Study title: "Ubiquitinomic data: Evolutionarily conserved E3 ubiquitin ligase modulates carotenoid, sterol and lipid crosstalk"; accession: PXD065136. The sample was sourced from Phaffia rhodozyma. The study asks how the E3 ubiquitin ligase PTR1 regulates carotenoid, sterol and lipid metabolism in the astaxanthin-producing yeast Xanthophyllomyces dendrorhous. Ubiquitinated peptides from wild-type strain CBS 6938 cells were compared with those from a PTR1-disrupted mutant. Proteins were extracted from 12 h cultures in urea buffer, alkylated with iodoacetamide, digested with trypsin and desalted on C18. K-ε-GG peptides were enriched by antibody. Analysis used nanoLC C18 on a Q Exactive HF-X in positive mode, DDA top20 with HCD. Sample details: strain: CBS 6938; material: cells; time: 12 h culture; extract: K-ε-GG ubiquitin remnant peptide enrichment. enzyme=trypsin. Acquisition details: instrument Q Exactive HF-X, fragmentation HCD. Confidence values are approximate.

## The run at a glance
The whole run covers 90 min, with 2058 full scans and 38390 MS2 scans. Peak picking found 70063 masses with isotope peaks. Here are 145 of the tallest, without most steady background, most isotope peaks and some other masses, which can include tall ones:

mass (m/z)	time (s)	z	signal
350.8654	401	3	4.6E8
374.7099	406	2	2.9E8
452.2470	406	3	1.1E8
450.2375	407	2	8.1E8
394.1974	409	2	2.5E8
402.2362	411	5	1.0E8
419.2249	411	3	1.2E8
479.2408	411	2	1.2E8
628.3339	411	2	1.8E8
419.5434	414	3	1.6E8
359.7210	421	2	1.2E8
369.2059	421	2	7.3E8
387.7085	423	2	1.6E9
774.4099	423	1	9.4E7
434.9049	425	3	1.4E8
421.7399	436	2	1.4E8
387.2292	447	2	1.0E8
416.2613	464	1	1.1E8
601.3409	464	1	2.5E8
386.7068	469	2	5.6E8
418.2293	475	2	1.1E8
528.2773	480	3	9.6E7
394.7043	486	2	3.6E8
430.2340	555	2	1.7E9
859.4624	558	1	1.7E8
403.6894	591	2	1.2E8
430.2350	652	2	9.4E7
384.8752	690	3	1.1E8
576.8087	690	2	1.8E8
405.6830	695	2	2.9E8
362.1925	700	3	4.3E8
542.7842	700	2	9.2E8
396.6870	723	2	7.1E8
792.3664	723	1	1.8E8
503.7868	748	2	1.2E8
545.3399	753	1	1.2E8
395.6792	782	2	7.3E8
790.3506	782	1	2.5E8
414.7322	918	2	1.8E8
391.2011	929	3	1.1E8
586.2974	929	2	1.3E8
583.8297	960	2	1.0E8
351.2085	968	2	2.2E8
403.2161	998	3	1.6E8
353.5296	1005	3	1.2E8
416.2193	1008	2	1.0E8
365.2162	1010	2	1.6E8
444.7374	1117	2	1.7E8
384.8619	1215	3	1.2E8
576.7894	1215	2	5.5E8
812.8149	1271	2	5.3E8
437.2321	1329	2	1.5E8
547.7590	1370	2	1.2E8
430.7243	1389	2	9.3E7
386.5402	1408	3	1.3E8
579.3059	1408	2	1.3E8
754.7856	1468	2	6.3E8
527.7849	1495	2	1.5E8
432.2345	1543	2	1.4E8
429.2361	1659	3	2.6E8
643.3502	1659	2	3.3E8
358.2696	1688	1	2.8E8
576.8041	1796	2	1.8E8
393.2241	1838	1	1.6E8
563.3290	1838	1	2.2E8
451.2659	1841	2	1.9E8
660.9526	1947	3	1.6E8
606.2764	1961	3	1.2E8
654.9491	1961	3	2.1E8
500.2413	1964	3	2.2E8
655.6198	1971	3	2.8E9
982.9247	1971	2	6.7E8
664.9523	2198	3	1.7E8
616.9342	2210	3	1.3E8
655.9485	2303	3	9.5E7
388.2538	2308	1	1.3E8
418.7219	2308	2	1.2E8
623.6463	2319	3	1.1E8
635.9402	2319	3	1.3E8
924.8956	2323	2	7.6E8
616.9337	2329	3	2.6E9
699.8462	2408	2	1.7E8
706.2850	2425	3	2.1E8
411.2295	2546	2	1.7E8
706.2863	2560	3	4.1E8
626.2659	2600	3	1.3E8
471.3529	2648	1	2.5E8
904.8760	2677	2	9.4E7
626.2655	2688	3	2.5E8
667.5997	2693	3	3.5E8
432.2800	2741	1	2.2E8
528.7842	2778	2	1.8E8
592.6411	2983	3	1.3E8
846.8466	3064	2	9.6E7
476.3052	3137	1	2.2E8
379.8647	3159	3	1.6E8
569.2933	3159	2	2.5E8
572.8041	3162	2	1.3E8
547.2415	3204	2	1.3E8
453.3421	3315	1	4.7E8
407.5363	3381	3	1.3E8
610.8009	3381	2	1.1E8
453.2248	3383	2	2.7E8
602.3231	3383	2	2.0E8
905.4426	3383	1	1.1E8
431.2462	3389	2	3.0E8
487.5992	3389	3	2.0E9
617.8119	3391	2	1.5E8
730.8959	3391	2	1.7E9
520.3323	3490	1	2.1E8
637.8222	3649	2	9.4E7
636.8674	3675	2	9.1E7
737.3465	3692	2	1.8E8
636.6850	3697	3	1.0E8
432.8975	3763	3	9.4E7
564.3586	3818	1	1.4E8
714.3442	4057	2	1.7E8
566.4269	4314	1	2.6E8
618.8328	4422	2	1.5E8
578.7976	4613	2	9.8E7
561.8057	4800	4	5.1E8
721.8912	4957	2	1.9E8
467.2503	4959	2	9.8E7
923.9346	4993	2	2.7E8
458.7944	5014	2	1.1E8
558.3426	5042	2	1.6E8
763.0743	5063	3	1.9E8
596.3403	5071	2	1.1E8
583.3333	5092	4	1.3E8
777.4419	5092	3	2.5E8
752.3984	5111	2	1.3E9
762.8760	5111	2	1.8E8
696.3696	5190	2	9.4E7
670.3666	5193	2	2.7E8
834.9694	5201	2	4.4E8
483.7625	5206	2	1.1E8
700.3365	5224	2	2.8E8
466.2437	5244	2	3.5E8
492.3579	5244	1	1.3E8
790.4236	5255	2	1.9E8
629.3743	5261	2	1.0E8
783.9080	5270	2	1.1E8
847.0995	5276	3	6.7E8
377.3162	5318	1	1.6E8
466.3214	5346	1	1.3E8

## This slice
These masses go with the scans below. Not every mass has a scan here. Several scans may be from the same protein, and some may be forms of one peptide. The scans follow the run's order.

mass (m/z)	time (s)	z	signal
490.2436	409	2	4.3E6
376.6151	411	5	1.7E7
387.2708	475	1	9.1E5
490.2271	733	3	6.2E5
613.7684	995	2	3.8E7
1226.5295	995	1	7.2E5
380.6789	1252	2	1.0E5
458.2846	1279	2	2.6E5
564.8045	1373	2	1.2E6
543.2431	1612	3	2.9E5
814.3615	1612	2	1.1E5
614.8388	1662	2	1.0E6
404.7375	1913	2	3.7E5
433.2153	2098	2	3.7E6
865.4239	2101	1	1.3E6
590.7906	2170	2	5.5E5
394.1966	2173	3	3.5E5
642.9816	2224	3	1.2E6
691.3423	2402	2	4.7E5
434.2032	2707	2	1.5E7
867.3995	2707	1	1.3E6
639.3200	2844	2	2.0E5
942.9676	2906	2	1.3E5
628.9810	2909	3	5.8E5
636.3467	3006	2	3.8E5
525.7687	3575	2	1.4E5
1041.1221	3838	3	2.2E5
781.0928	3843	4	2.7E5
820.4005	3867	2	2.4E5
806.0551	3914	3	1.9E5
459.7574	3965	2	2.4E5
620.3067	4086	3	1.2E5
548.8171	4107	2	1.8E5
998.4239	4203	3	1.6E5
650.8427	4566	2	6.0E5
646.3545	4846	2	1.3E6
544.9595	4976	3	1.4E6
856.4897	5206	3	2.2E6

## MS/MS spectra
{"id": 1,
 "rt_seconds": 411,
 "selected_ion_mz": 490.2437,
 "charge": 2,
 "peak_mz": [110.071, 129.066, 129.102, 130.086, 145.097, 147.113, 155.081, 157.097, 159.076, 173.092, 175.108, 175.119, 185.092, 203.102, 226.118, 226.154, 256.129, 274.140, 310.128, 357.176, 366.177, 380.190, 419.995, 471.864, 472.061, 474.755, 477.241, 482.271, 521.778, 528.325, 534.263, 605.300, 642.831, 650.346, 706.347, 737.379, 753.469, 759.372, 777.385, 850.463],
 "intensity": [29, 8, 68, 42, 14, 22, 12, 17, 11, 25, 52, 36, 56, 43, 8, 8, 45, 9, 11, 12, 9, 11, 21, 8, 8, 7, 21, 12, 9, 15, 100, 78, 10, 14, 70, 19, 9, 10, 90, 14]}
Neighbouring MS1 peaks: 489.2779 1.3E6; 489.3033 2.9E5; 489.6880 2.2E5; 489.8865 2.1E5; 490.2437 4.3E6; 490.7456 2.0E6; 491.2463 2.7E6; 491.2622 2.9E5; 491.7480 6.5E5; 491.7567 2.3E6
Peptide call: TTATAGGASSR [0.99]
Source protein: Kinesin-domain-containing protein (A0A0F7SZ60, Phaffia rhodozyma)
Peaks accounted for: 129.066: internal AG, 145.097: internal TA-CO, 155.081: internal TA-H2O, 159.076: internal AS, 173.092: internal TA, 175.108: a2, 175.119: y1, 185.092: b2-H2O, 203.102: b2, 256.129: b3-H2O, 274.140: b3, 357.176: b4-H2O, 380.190: y9-H2O++, 477.241: y5, 534.263: y6, 605.300: y7, 706.347: y8, 759.372: y9-H2O, 777.385: y9

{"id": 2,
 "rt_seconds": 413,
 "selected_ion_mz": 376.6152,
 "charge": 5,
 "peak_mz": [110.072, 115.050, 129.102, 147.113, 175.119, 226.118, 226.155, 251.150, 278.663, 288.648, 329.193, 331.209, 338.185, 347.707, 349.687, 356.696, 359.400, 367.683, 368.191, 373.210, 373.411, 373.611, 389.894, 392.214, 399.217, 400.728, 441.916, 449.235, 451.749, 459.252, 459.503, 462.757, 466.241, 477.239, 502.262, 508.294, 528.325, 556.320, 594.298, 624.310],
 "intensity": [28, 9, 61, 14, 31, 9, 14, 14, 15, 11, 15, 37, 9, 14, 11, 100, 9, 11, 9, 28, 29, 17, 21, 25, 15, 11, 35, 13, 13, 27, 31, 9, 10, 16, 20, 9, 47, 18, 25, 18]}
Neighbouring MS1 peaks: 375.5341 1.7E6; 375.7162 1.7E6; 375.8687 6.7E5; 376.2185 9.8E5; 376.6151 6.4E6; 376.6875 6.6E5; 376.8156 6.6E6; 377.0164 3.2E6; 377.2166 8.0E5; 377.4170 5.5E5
Peptide call: unassigned

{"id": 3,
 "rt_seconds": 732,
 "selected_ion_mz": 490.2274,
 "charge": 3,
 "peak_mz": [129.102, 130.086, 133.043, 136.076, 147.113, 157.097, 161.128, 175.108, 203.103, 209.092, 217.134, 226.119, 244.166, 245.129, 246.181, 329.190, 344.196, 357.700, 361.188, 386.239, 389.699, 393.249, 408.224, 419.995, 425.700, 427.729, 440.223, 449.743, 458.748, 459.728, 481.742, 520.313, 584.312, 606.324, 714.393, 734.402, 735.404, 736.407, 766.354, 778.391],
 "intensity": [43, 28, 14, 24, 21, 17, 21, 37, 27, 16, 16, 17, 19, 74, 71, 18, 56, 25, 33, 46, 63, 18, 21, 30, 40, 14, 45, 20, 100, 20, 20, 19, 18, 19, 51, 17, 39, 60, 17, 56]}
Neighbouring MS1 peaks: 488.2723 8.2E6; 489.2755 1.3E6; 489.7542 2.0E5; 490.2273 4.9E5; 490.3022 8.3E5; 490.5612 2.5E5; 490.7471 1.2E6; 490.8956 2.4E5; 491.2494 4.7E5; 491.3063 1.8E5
Peptide call: K[+114.0429]TC[+57.0215]AQC[+57.0215]GYPAAK [0.90]
Source protein: Ribosomal protein L37 (A0A0F7SK53, Phaffia rhodozyma)
Peaks accounted for: 129.102: y1-H2O, 130.086: y1-NH3, 133.043: imm(C(cam)), 136.076: imm(Y), 147.113: y1, 344.196: b2, 386.239: y4, 606.324: y6, 766.354: y7

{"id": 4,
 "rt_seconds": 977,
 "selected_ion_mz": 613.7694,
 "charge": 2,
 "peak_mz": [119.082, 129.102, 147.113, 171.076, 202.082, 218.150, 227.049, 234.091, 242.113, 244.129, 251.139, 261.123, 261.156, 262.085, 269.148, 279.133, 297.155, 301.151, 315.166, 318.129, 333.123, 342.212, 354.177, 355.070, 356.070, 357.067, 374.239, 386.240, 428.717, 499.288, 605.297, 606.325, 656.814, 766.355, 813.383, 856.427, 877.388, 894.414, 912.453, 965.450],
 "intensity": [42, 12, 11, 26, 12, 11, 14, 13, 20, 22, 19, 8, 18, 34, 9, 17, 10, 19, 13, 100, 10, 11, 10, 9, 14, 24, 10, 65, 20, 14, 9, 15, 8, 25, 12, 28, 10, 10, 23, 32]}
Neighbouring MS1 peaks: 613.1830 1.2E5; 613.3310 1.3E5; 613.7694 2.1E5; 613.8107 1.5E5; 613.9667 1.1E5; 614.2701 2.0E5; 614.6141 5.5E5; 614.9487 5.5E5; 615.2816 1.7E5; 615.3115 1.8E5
Compared with scan 3, this peptide measures about 242.14 Da lighter. The peaks in common include scan 3's y1, y4, y6 and y7.
Peptide call: TC[+57.0215]AQC[+57.0215]GYPAAK [0.99]
Source protein: Ribosomal protein L37 (A0A0F7SK53, Phaffia rhodozyma)
Peaks accounted for: 129.102: y1-H2O, 147.113: y1, 218.150: y2, 234.091: a2, 262.085: b2, 333.123: b3, 386.240: y4, 606.325: y6, 766.355: y7, 877.388: y8-NH3, 894.414: y8, 965.450: y9

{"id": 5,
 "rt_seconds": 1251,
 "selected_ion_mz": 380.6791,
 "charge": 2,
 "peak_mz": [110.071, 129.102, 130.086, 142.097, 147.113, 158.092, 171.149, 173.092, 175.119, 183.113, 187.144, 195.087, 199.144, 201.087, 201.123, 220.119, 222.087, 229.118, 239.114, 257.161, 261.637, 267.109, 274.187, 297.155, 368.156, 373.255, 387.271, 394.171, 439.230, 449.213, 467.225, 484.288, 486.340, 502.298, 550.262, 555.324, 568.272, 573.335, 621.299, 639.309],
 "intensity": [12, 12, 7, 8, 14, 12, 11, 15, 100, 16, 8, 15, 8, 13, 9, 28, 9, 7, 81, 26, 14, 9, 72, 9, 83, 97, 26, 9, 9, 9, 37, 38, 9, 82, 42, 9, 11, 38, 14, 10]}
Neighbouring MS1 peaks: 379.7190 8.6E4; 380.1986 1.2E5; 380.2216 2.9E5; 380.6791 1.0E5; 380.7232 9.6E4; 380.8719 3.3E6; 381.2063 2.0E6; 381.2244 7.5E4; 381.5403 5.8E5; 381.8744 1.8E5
Peptide call: none found

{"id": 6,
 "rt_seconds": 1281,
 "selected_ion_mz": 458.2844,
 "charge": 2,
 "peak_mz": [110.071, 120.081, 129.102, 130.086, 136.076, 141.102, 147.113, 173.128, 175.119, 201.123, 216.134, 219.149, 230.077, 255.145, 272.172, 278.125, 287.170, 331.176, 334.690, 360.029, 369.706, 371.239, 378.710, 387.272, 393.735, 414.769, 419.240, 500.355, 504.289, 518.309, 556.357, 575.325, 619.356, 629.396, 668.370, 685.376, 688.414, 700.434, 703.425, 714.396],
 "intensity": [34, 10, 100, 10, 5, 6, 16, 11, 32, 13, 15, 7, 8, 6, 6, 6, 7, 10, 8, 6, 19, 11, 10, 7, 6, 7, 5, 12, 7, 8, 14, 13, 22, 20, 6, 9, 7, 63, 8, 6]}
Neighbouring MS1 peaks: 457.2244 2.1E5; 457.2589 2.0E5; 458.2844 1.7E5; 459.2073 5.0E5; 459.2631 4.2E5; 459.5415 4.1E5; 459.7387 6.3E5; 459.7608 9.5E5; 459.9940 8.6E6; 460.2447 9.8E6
Peptide call: SKAEILVR [0.99]
Source protein: Signal recognition particle subunit SRP14 (A0A0F7SVL0, Phaffia rhodozyma)
Peaks accounted for: 175.119: y1, 216.134: b2, 287.170: b3, 387.272: y3, 414.769: y7++, 500.355: y4, 629.396: y5, 700.434: y6

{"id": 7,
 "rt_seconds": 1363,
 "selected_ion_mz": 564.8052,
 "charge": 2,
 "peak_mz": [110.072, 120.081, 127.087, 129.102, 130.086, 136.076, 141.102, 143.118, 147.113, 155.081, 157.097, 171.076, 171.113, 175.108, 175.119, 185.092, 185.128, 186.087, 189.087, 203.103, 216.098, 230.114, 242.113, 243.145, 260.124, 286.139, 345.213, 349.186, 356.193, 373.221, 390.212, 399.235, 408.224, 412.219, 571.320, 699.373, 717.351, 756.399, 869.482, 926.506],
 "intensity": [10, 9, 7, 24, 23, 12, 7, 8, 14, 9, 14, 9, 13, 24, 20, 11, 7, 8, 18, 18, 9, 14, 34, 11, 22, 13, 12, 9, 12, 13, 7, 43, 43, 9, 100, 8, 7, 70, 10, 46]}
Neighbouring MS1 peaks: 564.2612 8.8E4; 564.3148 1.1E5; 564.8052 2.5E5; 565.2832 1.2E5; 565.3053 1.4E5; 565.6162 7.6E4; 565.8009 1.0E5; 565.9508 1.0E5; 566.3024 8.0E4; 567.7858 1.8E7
Peptide call: TTGLGQPTPTR [0.99]
Source protein: Cytoskeleton-associated protein and related proteins (A0A0F7SIV1, Phaffia rhodozyma)
Peaks accounted for: 143.118: internal GL-CO, 171.113: internal GL, 175.108: a2, 175.119: y1, 185.092: b2-H2O, 186.087: internal GQ, 203.103: b2, 242.113: b3-H2O, 260.124: b3, 356.193: y3-NH3, 373.221: y3, 412.219: b5-H2O, 571.320: y5, 699.373: y6, 869.482: y8, 926.506: y9

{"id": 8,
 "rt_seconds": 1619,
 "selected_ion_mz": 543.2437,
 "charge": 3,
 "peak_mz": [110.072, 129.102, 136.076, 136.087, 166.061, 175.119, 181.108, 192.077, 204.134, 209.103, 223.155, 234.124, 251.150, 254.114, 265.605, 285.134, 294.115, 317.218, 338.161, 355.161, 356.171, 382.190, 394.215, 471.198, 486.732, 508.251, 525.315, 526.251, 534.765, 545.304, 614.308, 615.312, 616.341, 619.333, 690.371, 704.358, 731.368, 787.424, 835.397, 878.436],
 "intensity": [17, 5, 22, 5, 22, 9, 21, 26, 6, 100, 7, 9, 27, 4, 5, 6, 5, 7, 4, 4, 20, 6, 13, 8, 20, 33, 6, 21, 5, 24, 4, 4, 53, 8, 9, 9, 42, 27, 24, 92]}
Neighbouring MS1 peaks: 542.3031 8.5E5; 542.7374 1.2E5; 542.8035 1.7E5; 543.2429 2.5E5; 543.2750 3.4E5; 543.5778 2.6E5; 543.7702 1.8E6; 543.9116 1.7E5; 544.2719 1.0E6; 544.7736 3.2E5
Peptide call: TC[+57.0215]AQC[+57.0215]GYPAAK[+114.0429]MR [0.90]
Source protein: Ribosomal protein L37 (A0A0F7SK53, Phaffia rhodozyma)
Peaks accounted for: 136.076: imm(Y), 175.119: y1, 394.215: y6++, 619.333: y4, 690.371: y5, 787.424: y6

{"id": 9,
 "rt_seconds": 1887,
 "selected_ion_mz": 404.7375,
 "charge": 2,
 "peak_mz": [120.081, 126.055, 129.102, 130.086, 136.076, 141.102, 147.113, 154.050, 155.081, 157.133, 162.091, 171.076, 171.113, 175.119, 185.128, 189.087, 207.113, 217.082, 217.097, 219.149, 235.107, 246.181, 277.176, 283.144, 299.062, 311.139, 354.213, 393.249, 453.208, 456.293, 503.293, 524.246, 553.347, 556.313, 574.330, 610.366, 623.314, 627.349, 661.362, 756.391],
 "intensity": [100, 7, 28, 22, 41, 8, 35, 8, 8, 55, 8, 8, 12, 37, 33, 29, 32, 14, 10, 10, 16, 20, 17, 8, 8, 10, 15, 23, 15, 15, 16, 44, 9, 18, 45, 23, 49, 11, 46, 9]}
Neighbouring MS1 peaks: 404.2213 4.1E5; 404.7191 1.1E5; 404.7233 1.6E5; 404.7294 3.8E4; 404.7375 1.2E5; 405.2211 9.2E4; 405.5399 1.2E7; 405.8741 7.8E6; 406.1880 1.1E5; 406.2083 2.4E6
Peptide call: TPGPPALR [0.90]
Source protein: Cytoskeleton-associated protein and related proteins (A0A0F7SIV1, Phaffia rhodozyma)
Peaks accounted for: 171.113: a2, 175.119: y1, 277.176: y5++, 354.213: y7++, 456.293: y4, 553.347: y5, 610.366: y6

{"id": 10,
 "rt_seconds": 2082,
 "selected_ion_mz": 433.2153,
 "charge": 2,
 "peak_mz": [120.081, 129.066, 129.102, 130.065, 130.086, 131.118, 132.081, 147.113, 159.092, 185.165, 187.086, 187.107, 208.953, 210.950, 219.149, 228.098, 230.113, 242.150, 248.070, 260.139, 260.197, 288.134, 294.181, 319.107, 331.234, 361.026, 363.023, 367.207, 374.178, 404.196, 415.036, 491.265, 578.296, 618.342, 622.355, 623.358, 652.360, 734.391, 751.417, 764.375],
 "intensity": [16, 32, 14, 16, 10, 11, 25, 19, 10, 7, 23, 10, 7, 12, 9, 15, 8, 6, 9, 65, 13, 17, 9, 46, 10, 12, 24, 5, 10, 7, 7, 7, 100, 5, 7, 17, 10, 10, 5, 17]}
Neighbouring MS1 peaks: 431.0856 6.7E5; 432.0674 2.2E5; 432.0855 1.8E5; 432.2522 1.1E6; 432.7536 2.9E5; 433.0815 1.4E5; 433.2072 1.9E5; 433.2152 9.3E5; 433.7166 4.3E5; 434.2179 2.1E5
Peptide call: TWSC[+57.0215]AIK [0.99]
Source protein: Signal recognition particle subunit SRP14 (A0A0F7SVL0, Phaffia rhodozyma)
Peaks accounted for: 129.102: y1-H2O, 130.086: y1-NH3, 147.113: y1, 159.092: imm(W), 248.070: internal SC[+57.0215], 260.139: a2, 260.197: y2, 288.134: b2, 319.107: internal SC[+57.0215]A, 331.234: y3, 374.178: y6-NH3++, 491.265: y4, 578.296: y5, 764.375: y6

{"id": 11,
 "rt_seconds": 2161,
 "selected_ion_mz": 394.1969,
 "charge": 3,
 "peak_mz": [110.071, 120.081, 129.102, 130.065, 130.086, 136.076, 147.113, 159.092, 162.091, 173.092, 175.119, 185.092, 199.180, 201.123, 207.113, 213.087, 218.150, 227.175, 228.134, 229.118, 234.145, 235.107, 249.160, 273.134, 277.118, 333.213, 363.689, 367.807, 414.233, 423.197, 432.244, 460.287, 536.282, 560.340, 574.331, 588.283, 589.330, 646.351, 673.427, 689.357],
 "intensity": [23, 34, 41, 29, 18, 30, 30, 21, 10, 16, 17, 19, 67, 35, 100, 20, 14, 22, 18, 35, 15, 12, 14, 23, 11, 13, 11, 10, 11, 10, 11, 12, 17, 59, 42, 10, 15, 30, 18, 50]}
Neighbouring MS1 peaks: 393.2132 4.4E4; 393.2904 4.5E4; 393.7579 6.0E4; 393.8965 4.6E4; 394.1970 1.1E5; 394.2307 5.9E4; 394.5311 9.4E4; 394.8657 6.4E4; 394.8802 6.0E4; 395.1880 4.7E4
Peptide call: SFNWGEK[+114.0429]AK [0.99]
Source protein: Ribosomal protein L37 (A0A0F7SK53, Phaffia rhodozyma)
Peaks accounted for: 120.081: imm(F), 129.102: y1-H2O, 130.086: y1-NH3, 147.113: y1, 159.092: imm(W), 201.123: y2-NH3, 207.113: a2, 218.150: y2, 235.107: b2, 460.287: y3, 589.330: y4, 646.351: y5

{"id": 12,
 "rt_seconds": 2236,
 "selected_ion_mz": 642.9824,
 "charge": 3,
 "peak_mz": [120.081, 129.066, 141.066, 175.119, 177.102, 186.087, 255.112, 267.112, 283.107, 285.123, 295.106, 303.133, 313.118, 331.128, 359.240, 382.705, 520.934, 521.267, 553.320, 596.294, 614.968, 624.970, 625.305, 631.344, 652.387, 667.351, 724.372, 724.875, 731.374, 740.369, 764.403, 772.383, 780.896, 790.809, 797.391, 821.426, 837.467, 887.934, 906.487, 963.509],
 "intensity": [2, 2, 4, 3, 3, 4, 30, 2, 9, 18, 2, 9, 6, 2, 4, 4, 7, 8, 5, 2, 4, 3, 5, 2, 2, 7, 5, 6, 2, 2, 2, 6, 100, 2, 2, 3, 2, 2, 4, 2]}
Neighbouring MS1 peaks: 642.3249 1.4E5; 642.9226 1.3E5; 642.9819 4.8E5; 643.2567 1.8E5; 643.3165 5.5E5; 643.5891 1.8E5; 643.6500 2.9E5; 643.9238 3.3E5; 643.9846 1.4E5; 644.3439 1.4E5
Peptide call: unidentified

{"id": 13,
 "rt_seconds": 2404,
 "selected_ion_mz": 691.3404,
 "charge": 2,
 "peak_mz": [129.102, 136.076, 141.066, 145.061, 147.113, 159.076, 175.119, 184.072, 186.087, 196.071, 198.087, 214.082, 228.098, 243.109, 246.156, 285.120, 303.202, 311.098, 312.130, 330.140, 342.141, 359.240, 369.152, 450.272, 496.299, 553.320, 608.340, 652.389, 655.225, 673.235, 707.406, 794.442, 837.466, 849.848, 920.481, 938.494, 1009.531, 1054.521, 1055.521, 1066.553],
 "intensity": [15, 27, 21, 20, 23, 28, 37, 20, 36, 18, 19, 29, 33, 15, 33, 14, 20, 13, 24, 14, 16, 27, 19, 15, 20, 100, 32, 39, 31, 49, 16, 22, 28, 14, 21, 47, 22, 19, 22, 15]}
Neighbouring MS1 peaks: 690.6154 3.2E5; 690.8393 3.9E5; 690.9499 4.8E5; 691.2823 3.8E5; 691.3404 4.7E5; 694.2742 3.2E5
Peptide call: unidentified

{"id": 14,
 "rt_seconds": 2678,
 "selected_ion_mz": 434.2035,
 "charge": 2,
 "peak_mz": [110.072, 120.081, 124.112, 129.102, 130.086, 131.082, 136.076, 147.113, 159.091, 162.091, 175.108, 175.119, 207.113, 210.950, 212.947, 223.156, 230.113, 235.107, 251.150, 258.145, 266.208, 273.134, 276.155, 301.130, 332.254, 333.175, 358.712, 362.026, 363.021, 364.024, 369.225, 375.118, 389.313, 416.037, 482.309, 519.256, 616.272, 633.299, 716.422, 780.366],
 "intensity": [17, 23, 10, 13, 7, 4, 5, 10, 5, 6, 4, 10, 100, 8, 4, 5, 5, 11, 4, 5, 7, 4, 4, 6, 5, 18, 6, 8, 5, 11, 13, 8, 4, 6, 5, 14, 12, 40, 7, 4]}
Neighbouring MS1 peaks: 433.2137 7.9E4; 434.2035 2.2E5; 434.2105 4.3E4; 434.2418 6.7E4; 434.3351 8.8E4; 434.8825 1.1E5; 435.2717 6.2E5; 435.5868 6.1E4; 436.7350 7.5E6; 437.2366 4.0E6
Against scan 11, this peptide measures about 313.18 Da lighter. The peaks in common include that scan's b2 and y1. Shifted by that mass: that scan's y4 to 276.155 (y2 here), y5 to 333.175 (y3 here).
Peptide call: SFNWGEK [0.99]
Source protein: Ribosomal protein L37 (A0A0F7SK53, Phaffia rhodozyma)
Peaks accounted for: 120.081: imm(F), 129.102: y1-H2O, 130.086: y1-NH3, 147.113: y1, 159.091: imm(W), 207.113: a2, 235.107: b2, 258.145: y2-H2O, 273.134: internal NW-CO, 276.155: y2, 301.130: internal NW, 333.175: y3, 519.256: y4, 616.272: y5-NH3, 633.299: y5, 780.366: y6

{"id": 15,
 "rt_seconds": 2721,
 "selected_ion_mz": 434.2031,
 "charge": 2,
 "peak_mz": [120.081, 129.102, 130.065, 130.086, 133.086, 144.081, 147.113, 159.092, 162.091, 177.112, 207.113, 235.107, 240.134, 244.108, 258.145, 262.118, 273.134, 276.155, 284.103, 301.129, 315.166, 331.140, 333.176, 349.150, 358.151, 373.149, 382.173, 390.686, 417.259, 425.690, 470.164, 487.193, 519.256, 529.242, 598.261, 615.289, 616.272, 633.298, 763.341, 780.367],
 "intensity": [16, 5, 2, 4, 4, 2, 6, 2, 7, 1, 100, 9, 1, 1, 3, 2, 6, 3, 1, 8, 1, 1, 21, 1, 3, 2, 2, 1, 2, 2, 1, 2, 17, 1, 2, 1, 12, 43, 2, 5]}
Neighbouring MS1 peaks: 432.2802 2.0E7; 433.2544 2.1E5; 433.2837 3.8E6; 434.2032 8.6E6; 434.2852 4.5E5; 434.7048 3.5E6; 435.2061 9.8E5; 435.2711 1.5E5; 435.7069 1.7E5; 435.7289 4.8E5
The same precursor as scan 14. Shared peaks include that scan's b2, y1, y2, y3, y4, y5 and y6.
Peptide call: SFNWGEK [0.99]
Source protein: Ribosomal protein L37 (A0A0F7SK53, Phaffia rhodozyma)
Peaks accounted for: 120.081: imm(F), 129.102: y1-H2O, 130.086: y1-NH3, 147.113: y1, 159.092: imm(W), 207.113: a2, 235.107: b2, 244.108: internal WG, 258.145: y2-H2O, 262.118: internal FN, 273.134: internal NW-CO, 276.155: y2, 301.129: internal NW, 315.166: y3-H2O, 331.140: b3-H2O, 333.176: y3, 349.150: b3, 358.151: internal NWG, 373.149: internal WGE, 382.173: y6-NH3++, 390.686: y6++, 425.690: parent-NH3++, 487.193: internal NWGE, 519.256: y4, 615.289: y5-H2O, 616.272: y5-NH3, 633.298: y5, 763.341: y6-NH3, 780.367: y6

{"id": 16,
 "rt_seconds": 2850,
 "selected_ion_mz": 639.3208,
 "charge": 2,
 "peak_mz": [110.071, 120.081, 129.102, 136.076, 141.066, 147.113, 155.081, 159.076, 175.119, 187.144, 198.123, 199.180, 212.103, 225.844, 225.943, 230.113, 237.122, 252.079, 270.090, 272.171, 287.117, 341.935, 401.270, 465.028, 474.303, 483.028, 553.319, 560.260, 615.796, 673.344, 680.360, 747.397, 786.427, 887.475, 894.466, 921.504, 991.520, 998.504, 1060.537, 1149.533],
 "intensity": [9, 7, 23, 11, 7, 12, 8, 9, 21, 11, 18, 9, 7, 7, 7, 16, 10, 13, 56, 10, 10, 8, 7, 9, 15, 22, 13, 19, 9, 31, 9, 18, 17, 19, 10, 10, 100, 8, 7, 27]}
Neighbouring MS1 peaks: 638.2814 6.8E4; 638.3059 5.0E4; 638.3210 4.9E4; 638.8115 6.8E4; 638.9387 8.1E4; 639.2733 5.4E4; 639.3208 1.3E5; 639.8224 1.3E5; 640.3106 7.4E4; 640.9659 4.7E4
Peptide call: no peptide assigned

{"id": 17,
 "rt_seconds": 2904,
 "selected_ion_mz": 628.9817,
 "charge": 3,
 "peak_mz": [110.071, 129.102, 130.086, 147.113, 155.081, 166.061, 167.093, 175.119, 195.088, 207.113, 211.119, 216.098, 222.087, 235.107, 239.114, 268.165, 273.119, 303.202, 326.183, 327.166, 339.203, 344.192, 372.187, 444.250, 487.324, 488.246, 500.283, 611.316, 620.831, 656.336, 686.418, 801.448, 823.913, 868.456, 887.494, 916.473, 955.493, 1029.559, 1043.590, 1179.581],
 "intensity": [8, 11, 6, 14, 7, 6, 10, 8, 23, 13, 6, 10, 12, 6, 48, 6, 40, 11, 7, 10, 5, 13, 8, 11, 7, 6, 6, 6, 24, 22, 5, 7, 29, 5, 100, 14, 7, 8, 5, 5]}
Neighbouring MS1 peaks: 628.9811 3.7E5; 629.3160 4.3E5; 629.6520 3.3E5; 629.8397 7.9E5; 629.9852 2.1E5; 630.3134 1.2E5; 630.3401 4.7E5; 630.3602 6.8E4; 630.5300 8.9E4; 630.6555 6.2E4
Peptide call: THPGIAESHSSMYLAGVK [0.90]
Source protein: Kinesin-domain-containing protein (A0A0F7SZ60, Phaffia rhodozyma)
Peaks accounted for: 110.071: imm(H), 129.102: y1-H2O, 130.086: y1-NH3, 147.113: y1, 211.119: a2, 239.114: b2, 268.165: internal PGI, 303.202: y3, 339.203: internal PGIA, 487.324: y5, 823.913: y16++, 868.456: y8, 955.493: y9, 1179.581: y11
Probable co-eluting peptide: TNGVPTLTSVNR, 2+, precursor 629.84. Ions: 175.119: y1, 216.098: b2, 273.119: b3, 372.187: b4, 887.494: y8, 1043.590: y10

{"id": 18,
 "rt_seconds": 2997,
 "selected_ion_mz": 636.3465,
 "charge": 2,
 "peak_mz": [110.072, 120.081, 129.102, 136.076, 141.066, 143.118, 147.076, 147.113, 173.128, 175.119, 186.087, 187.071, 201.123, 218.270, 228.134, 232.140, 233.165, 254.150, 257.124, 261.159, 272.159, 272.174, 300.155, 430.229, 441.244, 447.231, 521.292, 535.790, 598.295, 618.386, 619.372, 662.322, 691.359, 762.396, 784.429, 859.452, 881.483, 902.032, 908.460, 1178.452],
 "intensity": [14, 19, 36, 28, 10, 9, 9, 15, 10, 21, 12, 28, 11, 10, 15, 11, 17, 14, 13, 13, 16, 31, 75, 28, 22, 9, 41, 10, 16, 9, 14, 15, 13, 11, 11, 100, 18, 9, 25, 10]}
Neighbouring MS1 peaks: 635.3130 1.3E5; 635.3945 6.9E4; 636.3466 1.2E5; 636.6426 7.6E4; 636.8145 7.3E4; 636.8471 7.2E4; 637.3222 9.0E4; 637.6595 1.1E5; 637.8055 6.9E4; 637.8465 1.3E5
Peptide call: GEILPAGGSETIK [0.95]
Source protein: CsbD-like (A0A0F7SGV5, Phaffia rhodozyma)
Peaks accounted for: 129.102: y1-H2O, 147.113: y1, 186.087: internal AGG, 187.071: b2, 272.159: a3, 300.155: b3, 430.229: y9++, 691.359: y7, 762.396: y8, 859.452: y9

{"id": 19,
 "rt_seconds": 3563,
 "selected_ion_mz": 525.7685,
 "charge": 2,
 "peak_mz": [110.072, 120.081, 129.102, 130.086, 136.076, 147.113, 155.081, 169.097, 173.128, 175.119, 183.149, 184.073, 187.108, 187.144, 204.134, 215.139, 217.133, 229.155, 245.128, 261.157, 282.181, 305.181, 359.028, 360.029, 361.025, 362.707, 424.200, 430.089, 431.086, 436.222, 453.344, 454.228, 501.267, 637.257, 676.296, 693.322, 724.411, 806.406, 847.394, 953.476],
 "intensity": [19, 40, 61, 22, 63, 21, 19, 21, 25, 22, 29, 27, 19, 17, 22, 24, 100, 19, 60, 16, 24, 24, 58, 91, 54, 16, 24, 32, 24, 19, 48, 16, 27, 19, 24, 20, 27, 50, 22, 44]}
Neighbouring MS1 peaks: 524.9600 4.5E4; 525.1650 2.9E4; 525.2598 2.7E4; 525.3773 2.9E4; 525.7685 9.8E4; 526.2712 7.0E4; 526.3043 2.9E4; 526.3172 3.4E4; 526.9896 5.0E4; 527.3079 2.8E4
Peptide call: PFLQEMTGK [0.99]
Source protein: Sm protein F (A0A0F7SEM1, Phaffia rhodozyma)
Peaks accounted for: 120.081: imm(F), 129.102: y1-H2O, 130.086: y1-NH3, 147.113: y1, 187.108: y2-NH3, 204.134: y2, 217.133: a2, 245.128: b2, 305.181: y3, 436.222: y4, 676.296: y6-NH3, 693.322: y6, 806.406: y7, 847.394: b7, 953.476: y8

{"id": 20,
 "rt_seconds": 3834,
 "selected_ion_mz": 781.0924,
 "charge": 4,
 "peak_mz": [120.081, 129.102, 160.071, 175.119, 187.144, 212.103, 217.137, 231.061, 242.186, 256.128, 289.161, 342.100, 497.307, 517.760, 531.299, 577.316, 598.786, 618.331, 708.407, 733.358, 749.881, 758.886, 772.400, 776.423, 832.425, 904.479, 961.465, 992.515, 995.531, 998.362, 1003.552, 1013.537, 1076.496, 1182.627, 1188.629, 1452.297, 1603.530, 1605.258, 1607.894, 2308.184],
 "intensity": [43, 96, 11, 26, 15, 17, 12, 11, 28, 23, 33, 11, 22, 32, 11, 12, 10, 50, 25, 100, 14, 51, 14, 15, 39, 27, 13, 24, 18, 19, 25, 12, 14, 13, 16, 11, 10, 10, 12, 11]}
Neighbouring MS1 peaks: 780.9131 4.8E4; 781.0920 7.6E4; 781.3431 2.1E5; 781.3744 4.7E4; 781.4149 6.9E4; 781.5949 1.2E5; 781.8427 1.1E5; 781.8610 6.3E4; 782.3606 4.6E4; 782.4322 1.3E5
Peptide call: KIPSAPNFGTLDDDNDDDDDEVDSK[+114.0429]NR [0.99]
Source protein: Kinesin-domain-containing protein (A0A0F7SZ60, Phaffia rhodozyma)
Peaks accounted for: 120.081: imm(F), 175.119: y1, 212.103: internal PN, 231.061: internal DD, 242.186: b2, 256.128: internal PSA, 289.161: y2, 497.307: b5, 531.299: y3, 618.331: y4, 708.407: b7, 733.358: y5, 832.425: y6, 961.465: y7, 995.531: b10-H2O, 998.362: y16++, 1013.537: b10, 1076.496: y8

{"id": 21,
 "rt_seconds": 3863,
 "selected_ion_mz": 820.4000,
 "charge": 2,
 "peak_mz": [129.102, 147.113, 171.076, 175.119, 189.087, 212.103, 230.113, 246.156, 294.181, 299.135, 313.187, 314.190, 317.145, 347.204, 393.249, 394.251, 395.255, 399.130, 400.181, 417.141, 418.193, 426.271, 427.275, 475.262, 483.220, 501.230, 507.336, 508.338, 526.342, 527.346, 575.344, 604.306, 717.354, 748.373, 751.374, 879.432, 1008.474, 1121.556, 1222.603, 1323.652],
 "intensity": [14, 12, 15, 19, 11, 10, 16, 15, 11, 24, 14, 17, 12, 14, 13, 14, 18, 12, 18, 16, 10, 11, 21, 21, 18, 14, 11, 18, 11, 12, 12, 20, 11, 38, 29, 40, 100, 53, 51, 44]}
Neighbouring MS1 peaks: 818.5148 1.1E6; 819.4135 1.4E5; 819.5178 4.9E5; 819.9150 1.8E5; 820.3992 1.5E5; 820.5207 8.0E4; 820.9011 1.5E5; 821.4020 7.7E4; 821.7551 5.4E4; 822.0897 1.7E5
Peptide call: TSQTTIEQFEQTAR [0.99]
Source protein: Cytoskeleton-associated protein and related proteins (A0A0F7SIV1, Phaffia rhodozyma)
Peaks accounted for: 171.076: b2-H2O, 175.119: y1, 189.087: b2, 212.103: internal QT-H2O, 230.113: internal QT, 246.156: y2, 299.135: b3-H2O, 317.145: b3, 347.204: y3, 400.181: b4-H2O, 418.193: b4, 475.262: y4, 501.230: b5-H2O, 604.306: y5, 717.354: y12-H2O++, 751.374: y6, 879.432: y7, 1008.474: y8, 1121.556: y9, 1222.603: y10, 1323.652: y11

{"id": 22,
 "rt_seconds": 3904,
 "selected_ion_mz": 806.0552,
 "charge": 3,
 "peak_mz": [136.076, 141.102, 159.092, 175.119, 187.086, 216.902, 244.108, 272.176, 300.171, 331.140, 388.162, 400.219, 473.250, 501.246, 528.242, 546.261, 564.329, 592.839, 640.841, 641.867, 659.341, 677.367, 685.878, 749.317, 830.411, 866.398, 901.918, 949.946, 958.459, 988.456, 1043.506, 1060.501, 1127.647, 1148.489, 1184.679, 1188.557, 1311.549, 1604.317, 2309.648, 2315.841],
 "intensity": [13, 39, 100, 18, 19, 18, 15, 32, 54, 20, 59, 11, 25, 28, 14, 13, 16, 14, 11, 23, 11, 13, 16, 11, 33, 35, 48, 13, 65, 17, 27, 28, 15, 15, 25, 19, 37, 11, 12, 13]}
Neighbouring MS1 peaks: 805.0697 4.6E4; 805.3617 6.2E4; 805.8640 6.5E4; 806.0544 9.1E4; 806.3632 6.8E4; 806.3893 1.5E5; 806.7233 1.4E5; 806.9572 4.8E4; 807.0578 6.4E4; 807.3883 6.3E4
Peptide call: SGWGIIAGDQDKQTEGNLQNER [0.99]
Source protein: CsbD-like (A0A0F7SGV5, Phaffia rhodozyma)
Peaks accounted for: 159.092: imm(W), 175.119: y1, 244.108: internal GW, 331.140: b3, 388.162: b4, 473.250: a5, 501.246: b5, 546.261: y4, 659.341: y5, 830.411: y7, 866.398: y15++, 901.918: y16++, 949.946: y17-NH3++, 958.459: y17++, 1043.506: y19++, 1060.501: y9, 1188.557: y10

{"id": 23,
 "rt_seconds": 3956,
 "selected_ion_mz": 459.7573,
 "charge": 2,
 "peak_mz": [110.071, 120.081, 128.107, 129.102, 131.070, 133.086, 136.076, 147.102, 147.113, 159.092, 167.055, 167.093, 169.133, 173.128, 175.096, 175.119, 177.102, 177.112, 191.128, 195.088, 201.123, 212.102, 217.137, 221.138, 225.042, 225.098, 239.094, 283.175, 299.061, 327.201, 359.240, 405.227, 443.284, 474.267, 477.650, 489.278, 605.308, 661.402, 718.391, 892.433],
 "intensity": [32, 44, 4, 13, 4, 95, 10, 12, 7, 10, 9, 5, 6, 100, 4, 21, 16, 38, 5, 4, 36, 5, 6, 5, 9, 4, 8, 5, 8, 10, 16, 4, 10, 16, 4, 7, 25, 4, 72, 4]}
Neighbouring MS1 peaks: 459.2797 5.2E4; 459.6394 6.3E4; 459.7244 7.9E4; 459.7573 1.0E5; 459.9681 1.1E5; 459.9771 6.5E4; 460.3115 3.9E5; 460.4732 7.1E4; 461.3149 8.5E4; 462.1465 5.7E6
Peptide call: TVLMDALR [0.99]
Source protein: Predicted histone tail methylase containing SET domain (A0A0F7SLG4, Phaffia rhodozyma)
Peaks accounted for: 173.128: a2, 175.119: y1, 201.123: b2, 359.240: y3, 474.267: y4, 605.308: y5, 718.391: y6

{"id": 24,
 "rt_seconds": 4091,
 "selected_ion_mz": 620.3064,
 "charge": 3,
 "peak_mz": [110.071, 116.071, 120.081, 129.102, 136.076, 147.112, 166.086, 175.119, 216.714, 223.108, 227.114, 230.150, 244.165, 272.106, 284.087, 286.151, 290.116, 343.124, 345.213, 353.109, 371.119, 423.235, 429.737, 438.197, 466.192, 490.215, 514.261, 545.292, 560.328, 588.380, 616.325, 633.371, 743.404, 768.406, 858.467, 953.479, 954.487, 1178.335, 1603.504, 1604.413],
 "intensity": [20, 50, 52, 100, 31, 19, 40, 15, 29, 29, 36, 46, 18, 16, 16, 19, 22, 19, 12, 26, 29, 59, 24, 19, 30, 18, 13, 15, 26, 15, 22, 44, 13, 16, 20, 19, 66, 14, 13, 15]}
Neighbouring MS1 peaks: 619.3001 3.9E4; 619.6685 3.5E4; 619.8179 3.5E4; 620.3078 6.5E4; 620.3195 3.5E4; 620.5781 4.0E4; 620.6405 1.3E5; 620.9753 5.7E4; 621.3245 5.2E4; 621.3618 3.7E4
Peptide call: EGDSLEEQIK[+114.0429]AAETKP [0.90]
Source protein: Molecular chaperone (DnaJ superfamily) (A0A0F7SNW8, Phaffia rhodozyma)
Peaks accounted for: 116.071: y1, 244.165: y2, 284.087: b3-H2O, 345.213: y3, 371.119: b4-H2O, 429.737: y7++, 545.292: y5, 616.325: y6, 858.467: y7

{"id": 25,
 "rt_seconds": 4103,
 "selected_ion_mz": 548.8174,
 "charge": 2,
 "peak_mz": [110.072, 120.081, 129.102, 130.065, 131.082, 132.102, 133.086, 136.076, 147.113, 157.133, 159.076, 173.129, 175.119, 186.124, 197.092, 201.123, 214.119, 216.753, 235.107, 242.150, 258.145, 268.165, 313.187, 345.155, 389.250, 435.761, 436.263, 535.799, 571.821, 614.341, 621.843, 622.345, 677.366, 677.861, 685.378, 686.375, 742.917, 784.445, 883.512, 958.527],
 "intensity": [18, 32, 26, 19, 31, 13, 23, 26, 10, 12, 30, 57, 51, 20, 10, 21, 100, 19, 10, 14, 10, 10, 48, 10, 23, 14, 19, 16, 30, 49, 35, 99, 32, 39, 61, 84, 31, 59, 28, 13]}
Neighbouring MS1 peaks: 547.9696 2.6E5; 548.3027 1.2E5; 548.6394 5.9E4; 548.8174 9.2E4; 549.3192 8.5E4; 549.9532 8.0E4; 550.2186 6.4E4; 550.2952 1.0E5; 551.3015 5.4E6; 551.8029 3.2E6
Peptide call: VNVVAPGWVR [0.99]
Source protein: Molecular chaperone (DnaJ superfamily) (A0A0F7SNW8, Phaffia rhodozyma)
Peaks accounted for: 175.119: y1, 186.124: a2, 197.092: b2-NH3, 214.119: b2, 268.165: internal VAP, 313.187: b3, 614.341: y5, 685.378: y6, 784.445: y7, 883.512: y8

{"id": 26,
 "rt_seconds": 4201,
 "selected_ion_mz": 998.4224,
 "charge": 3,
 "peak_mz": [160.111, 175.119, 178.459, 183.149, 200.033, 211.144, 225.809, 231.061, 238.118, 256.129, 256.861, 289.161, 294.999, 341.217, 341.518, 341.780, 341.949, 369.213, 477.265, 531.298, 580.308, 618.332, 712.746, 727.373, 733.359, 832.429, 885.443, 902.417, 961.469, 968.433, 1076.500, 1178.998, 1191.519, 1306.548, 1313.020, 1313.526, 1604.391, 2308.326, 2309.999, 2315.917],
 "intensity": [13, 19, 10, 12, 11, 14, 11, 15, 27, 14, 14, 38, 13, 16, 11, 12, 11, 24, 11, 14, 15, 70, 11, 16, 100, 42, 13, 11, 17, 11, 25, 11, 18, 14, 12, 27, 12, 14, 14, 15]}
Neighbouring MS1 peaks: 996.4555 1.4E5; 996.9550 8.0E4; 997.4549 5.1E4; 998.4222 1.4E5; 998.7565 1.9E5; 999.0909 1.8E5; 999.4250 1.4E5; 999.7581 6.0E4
Relative to scan 20, this peptide measures about 128.10 Da lighter. The peaks in common include scan 20's y1, y2, y3, y4, y5, y6, y7 and y8. Moved by the same mass: that scan's b5 to 369.213 (b4 here), b7 to 580.308 (b6 here), b10 to 885.443 (b9 here).
Peptide call: IPSAPNFGTLDDDNDDDDDEVDSK[+114.0429]NR [0.99]
Source protein: Kinesin-domain-containing protein (A0A0F7SZ60, Phaffia rhodozyma)
Peaks accounted for: 175.119: y1, 183.149: a2, 211.144: b2, 231.061: internal DD, 238.118: internal PSA-H2O, 256.129: internal PSA, 289.161: y2, 341.217: a4, 369.213: b4, 531.298: y3, 580.308: b6, 618.332: y4, 727.373: b7, 733.359: y5, 832.429: y6, 885.443: b9, 961.469: y7, 1076.500: y8, 1191.519: y9, 1306.548: y10, 1313.020: y22++, 1313.526: y22++ isotope

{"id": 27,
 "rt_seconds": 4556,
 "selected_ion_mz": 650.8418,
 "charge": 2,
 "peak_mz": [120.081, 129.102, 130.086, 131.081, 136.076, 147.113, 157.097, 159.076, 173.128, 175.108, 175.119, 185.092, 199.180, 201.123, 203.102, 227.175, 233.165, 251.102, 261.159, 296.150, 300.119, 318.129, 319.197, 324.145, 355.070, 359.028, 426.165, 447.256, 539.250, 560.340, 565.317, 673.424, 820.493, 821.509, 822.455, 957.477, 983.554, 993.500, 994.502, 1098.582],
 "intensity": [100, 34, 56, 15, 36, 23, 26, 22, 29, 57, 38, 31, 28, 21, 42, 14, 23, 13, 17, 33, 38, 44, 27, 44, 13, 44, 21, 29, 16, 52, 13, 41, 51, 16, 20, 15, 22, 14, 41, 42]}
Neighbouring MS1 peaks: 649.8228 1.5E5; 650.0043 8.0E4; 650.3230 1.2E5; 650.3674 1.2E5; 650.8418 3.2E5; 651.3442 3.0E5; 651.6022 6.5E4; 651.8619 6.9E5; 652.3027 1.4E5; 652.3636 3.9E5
Peptide call: TTDYFIIQATK [0.99]
Source protein: Putative phosphoinositide phosphatase (A0A0F7STX8, Phaffia rhodozyma)
Peaks accounted for: 120.081: imm(F), 129.102: y1-H2O, 130.086: y1-NH3, 136.076: imm(Y), 147.113: y1, 175.108: a2, 185.092: b2-H2O, 199.180: internal II-CO, 203.102: b2, 227.175: internal II, 233.165: internal FI-CO, 261.159: internal FI, 300.119: b3-H2O, 318.129: b3, 319.197: y3, 426.165: internal DYF, 447.256: y4, 539.250: internal DYFI, 560.340: y5, 673.424: y6, 820.493: y7, 983.554: y8, 1098.582: y9

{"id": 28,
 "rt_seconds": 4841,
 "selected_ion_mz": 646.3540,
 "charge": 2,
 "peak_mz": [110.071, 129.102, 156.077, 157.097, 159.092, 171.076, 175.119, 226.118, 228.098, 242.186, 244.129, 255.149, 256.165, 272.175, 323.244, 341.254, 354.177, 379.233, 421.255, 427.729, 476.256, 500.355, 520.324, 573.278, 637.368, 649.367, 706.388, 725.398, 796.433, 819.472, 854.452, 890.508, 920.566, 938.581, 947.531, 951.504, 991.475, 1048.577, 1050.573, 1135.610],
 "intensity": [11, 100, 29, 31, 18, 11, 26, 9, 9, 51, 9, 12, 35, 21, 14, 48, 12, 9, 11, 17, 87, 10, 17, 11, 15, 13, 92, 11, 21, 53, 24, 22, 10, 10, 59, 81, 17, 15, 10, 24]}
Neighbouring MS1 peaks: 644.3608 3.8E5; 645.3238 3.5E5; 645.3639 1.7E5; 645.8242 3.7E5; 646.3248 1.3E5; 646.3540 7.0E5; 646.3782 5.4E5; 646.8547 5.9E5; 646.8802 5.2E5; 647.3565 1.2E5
Peptide call: GVSTGALGEVFVR [0.99]
Source protein: Sm protein F (A0A0F7SEM1, Phaffia rhodozyma)
Peaks accounted for: 129.102: a2, 157.097: b2, 175.119: y1, 226.118: b3-H2O, 244.129: b3, 421.255: y3, 520.324: y4, 649.367: y5, 706.388: y6, 819.472: y7, 890.508: y8, 947.531: y9, 1048.577: y10, 1135.610: y11

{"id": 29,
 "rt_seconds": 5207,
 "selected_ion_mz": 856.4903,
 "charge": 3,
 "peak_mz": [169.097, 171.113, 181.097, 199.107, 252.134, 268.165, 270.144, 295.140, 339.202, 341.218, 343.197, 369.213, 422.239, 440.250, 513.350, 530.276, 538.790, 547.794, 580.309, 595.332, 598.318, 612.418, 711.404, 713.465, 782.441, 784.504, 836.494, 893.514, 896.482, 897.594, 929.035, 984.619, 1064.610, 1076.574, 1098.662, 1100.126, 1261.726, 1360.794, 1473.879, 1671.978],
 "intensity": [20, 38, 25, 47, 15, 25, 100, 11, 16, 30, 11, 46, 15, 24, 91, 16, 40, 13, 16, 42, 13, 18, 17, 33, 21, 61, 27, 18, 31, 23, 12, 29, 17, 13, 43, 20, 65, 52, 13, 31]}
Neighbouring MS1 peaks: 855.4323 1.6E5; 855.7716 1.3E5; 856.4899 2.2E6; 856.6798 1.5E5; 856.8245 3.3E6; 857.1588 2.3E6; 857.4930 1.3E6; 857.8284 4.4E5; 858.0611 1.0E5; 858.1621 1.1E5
Peptide call: TPAVASALANPTIVYNSIATVPLRK [0.98]
Source protein: Molecular chaperone (DnaJ superfamily) (A0A0F7SNW8, Phaffia rhodozyma)
Peaks accounted for: 169.097: internal PA, 171.113: a2, 181.097: b2-H2O, 199.107: b2, 252.134: b3-H2O, 268.165: internal PAV, 270.144: b3, 339.202: internal PAVA, 341.218: a4, 343.197: internal ASAL, 369.213: b4, 422.239: b5-H2O, 440.250: b5, 513.350: y4, 580.309: b7-H2O, 598.318: b7, 612.418: y5, 711.404: b8, 713.465: y6, 782.441: b9, 784.504: y7, 836.494: y15++, 893.514: y16++, 896.482: b10, 897.594: y8, 929.035: y17++, 984.619: y9, 1064.610: y20++, 1076.574: b12-H2O, 1098.662: y10, 1100.126: y21++, 1261.726: y11, 1360.794: y12, 1473.879: y13, 1671.978: y15

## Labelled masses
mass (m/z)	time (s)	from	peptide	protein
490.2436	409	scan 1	TTATAGGASSR	Kinesin-domain-containing protein (A0A0F7SZ60)
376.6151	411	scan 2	unassigned	-
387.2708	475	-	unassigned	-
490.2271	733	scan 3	K[+114.0429]TC[+57.0215]AQC[+57.0215]GYPAAK	Ribosomal protein L37 (A0A0F7SK53)
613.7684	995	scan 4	TC[+57.0215]AQC[+57.0215]GYPAAK	Ribosomal protein L37 (A0A0F7SK53)
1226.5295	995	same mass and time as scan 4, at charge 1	TC[+57.0215]AQC[+57.0215]GYPAAK	Ribosomal protein L37 (A0A0F7SK53)
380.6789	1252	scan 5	unassigned	-
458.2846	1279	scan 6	SKAEILVR	Signal recognition particle subunit SRP14 (A0A0F7SVL0)
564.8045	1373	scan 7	TTGLGQPTPTR	Cytoskeleton-associated protein and related proteins (A0A0F7SIV1)
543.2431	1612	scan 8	TC[+57.0215]AQC[+57.0215]GYPAAK[+114.0429]MR	Ribosomal protein L37 (A0A0F7SK53)
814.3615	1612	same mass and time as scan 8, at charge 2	TC[+57.0215]AQC[+57.0215]GYPAAK[+114.0429]MR	Ribosomal protein L37 (A0A0F7SK53)
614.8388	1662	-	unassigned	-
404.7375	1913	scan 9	TPGPPALR	Cytoskeleton-associated protein and related proteins (A0A0F7SIV1)
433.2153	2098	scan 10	TWSC[+57.0215]AIK	Signal recognition particle subunit SRP14 (A0A0F7SVL0)
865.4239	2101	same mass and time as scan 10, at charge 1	TWSC[+57.0215]AIK	Signal recognition particle subunit SRP14 (A0A0F7SVL0)
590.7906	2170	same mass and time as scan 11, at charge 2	SFNWGEK[+114.0429]AK	Ribosomal protein L37 (A0A0F7SK53)
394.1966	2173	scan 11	SFNWGEK[+114.0429]AK	Ribosomal protein L37 (A0A0F7SK53)
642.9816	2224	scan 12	unassigned	-
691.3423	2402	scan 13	unassigned	-
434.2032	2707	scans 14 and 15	SFNWGEK	Ribosomal protein L37 (A0A0F7SK53)
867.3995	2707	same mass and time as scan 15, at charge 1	SFNWGEK	Ribosomal protein L37 (A0A0F7SK53)
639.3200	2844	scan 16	unassigned	-
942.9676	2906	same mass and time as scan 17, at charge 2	THPGIAESHSSMYLAGVK	Kinesin-domain-containing protein (A0A0F7SZ60)
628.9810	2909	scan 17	THPGIAESHSSMYLAGVK	Kinesin-domain-containing protein (A0A0F7SZ60)
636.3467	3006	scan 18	GEILPAGGSETIK	CsbD-like (A0A0F7SGV5)
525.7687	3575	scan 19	PFLQEMTGK	Sm protein F (A0A0F7SEM1)
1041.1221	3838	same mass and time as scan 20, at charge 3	KIPSAPNFGTLDDDNDDDDDEVDSK[+114.0429]NR	Kinesin-domain-containing protein (A0A0F7SZ60)
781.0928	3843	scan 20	KIPSAPNFGTLDDDNDDDDDEVDSK[+114.0429]NR	Kinesin-domain-containing protein (A0A0F7SZ60)
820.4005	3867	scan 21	TSQTTIEQFEQTAR	Cytoskeleton-associated protein and related proteins (A0A0F7SIV1)
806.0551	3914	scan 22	SGWGIIAGDQDKQTEGNLQNER	CsbD-like (A0A0F7SGV5)
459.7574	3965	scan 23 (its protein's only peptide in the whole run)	TVLMDALR	Predicted histone tail methylase containing SET domain (A0A0F7SLG4) (rests on one peptide)
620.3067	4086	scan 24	EGDSLEEQIK[+114.0429]AAETKP	Molecular chaperone (DnaJ superfamily) (A0A0F7SNW8)
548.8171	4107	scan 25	VNVVAPGWVR	Molecular chaperone (DnaJ superfamily) (A0A0F7SNW8)
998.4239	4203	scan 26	IPSAPNFGTLDDDNDDDDDEVDSK[+114.0429]NR	Kinesin-domain-containing protein (A0A0F7SZ60)
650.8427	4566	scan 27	TTDYFIIQATK	Putative phosphoinositide phosphatase (A0A0F7STX8)
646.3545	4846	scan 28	GVSTGALGEVFVR	Sm protein F (A0A0F7SEM1)
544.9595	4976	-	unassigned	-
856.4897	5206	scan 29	TPAVASALANPTIVYNSIATVPLRK	Molecular chaperone (DnaJ superfamily) (A0A0F7SNW8)

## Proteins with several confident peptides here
- Scans 1, 17, 20 and 26: 4 peptides of Kinesin-domain-containing protein (A0A0F7SZ60, Phaffia rhodozyma). These scans cover residues 39-49, 363-380 and 889-915 of its 1062 residues.
- Scans 3, 4, 8, 11, 14 and 15: 5 peptides of Ribosomal protein L37 (A0A0F7SK53, Phaffia rhodozyma). These scans cover residues 32-54 of its 91 residues.
- Scans 6 and 10: 2 peptides of Signal recognition particle subunit SRP14 (A0A0F7SVL0, Phaffia rhodozyma). These scans cover residues 54-60 and 106-113 of its 182 residues.
- Scans 7, 9 and 21: 3 peptides of Cytoskeleton-associated protein and related proteins (A0A0F7SIV1, Phaffia rhodozyma). These scans cover residues 134-141, 393-403 and 672-685 of its 1250 residues.
- Scans 18 and 22: 2 peptides of CsbD-like (A0A0F7SGV5, Phaffia rhodozyma). These scans cover residues 70-91 and 101-113 of its 146 residues.
- Scans 19 and 28: 2 peptides of Sm protein F (A0A0F7SEM1, Phaffia rhodozyma). These scans cover residues 10-18 and 54-66 of its 89 residues.
- Scans 24, 25 and 29: 3 peptides of Molecular chaperone (DnaJ superfamily) (A0A0F7SNW8, Phaffia rhodozyma). These scans cover residues 189-223 and 741-756 of its 756 residues.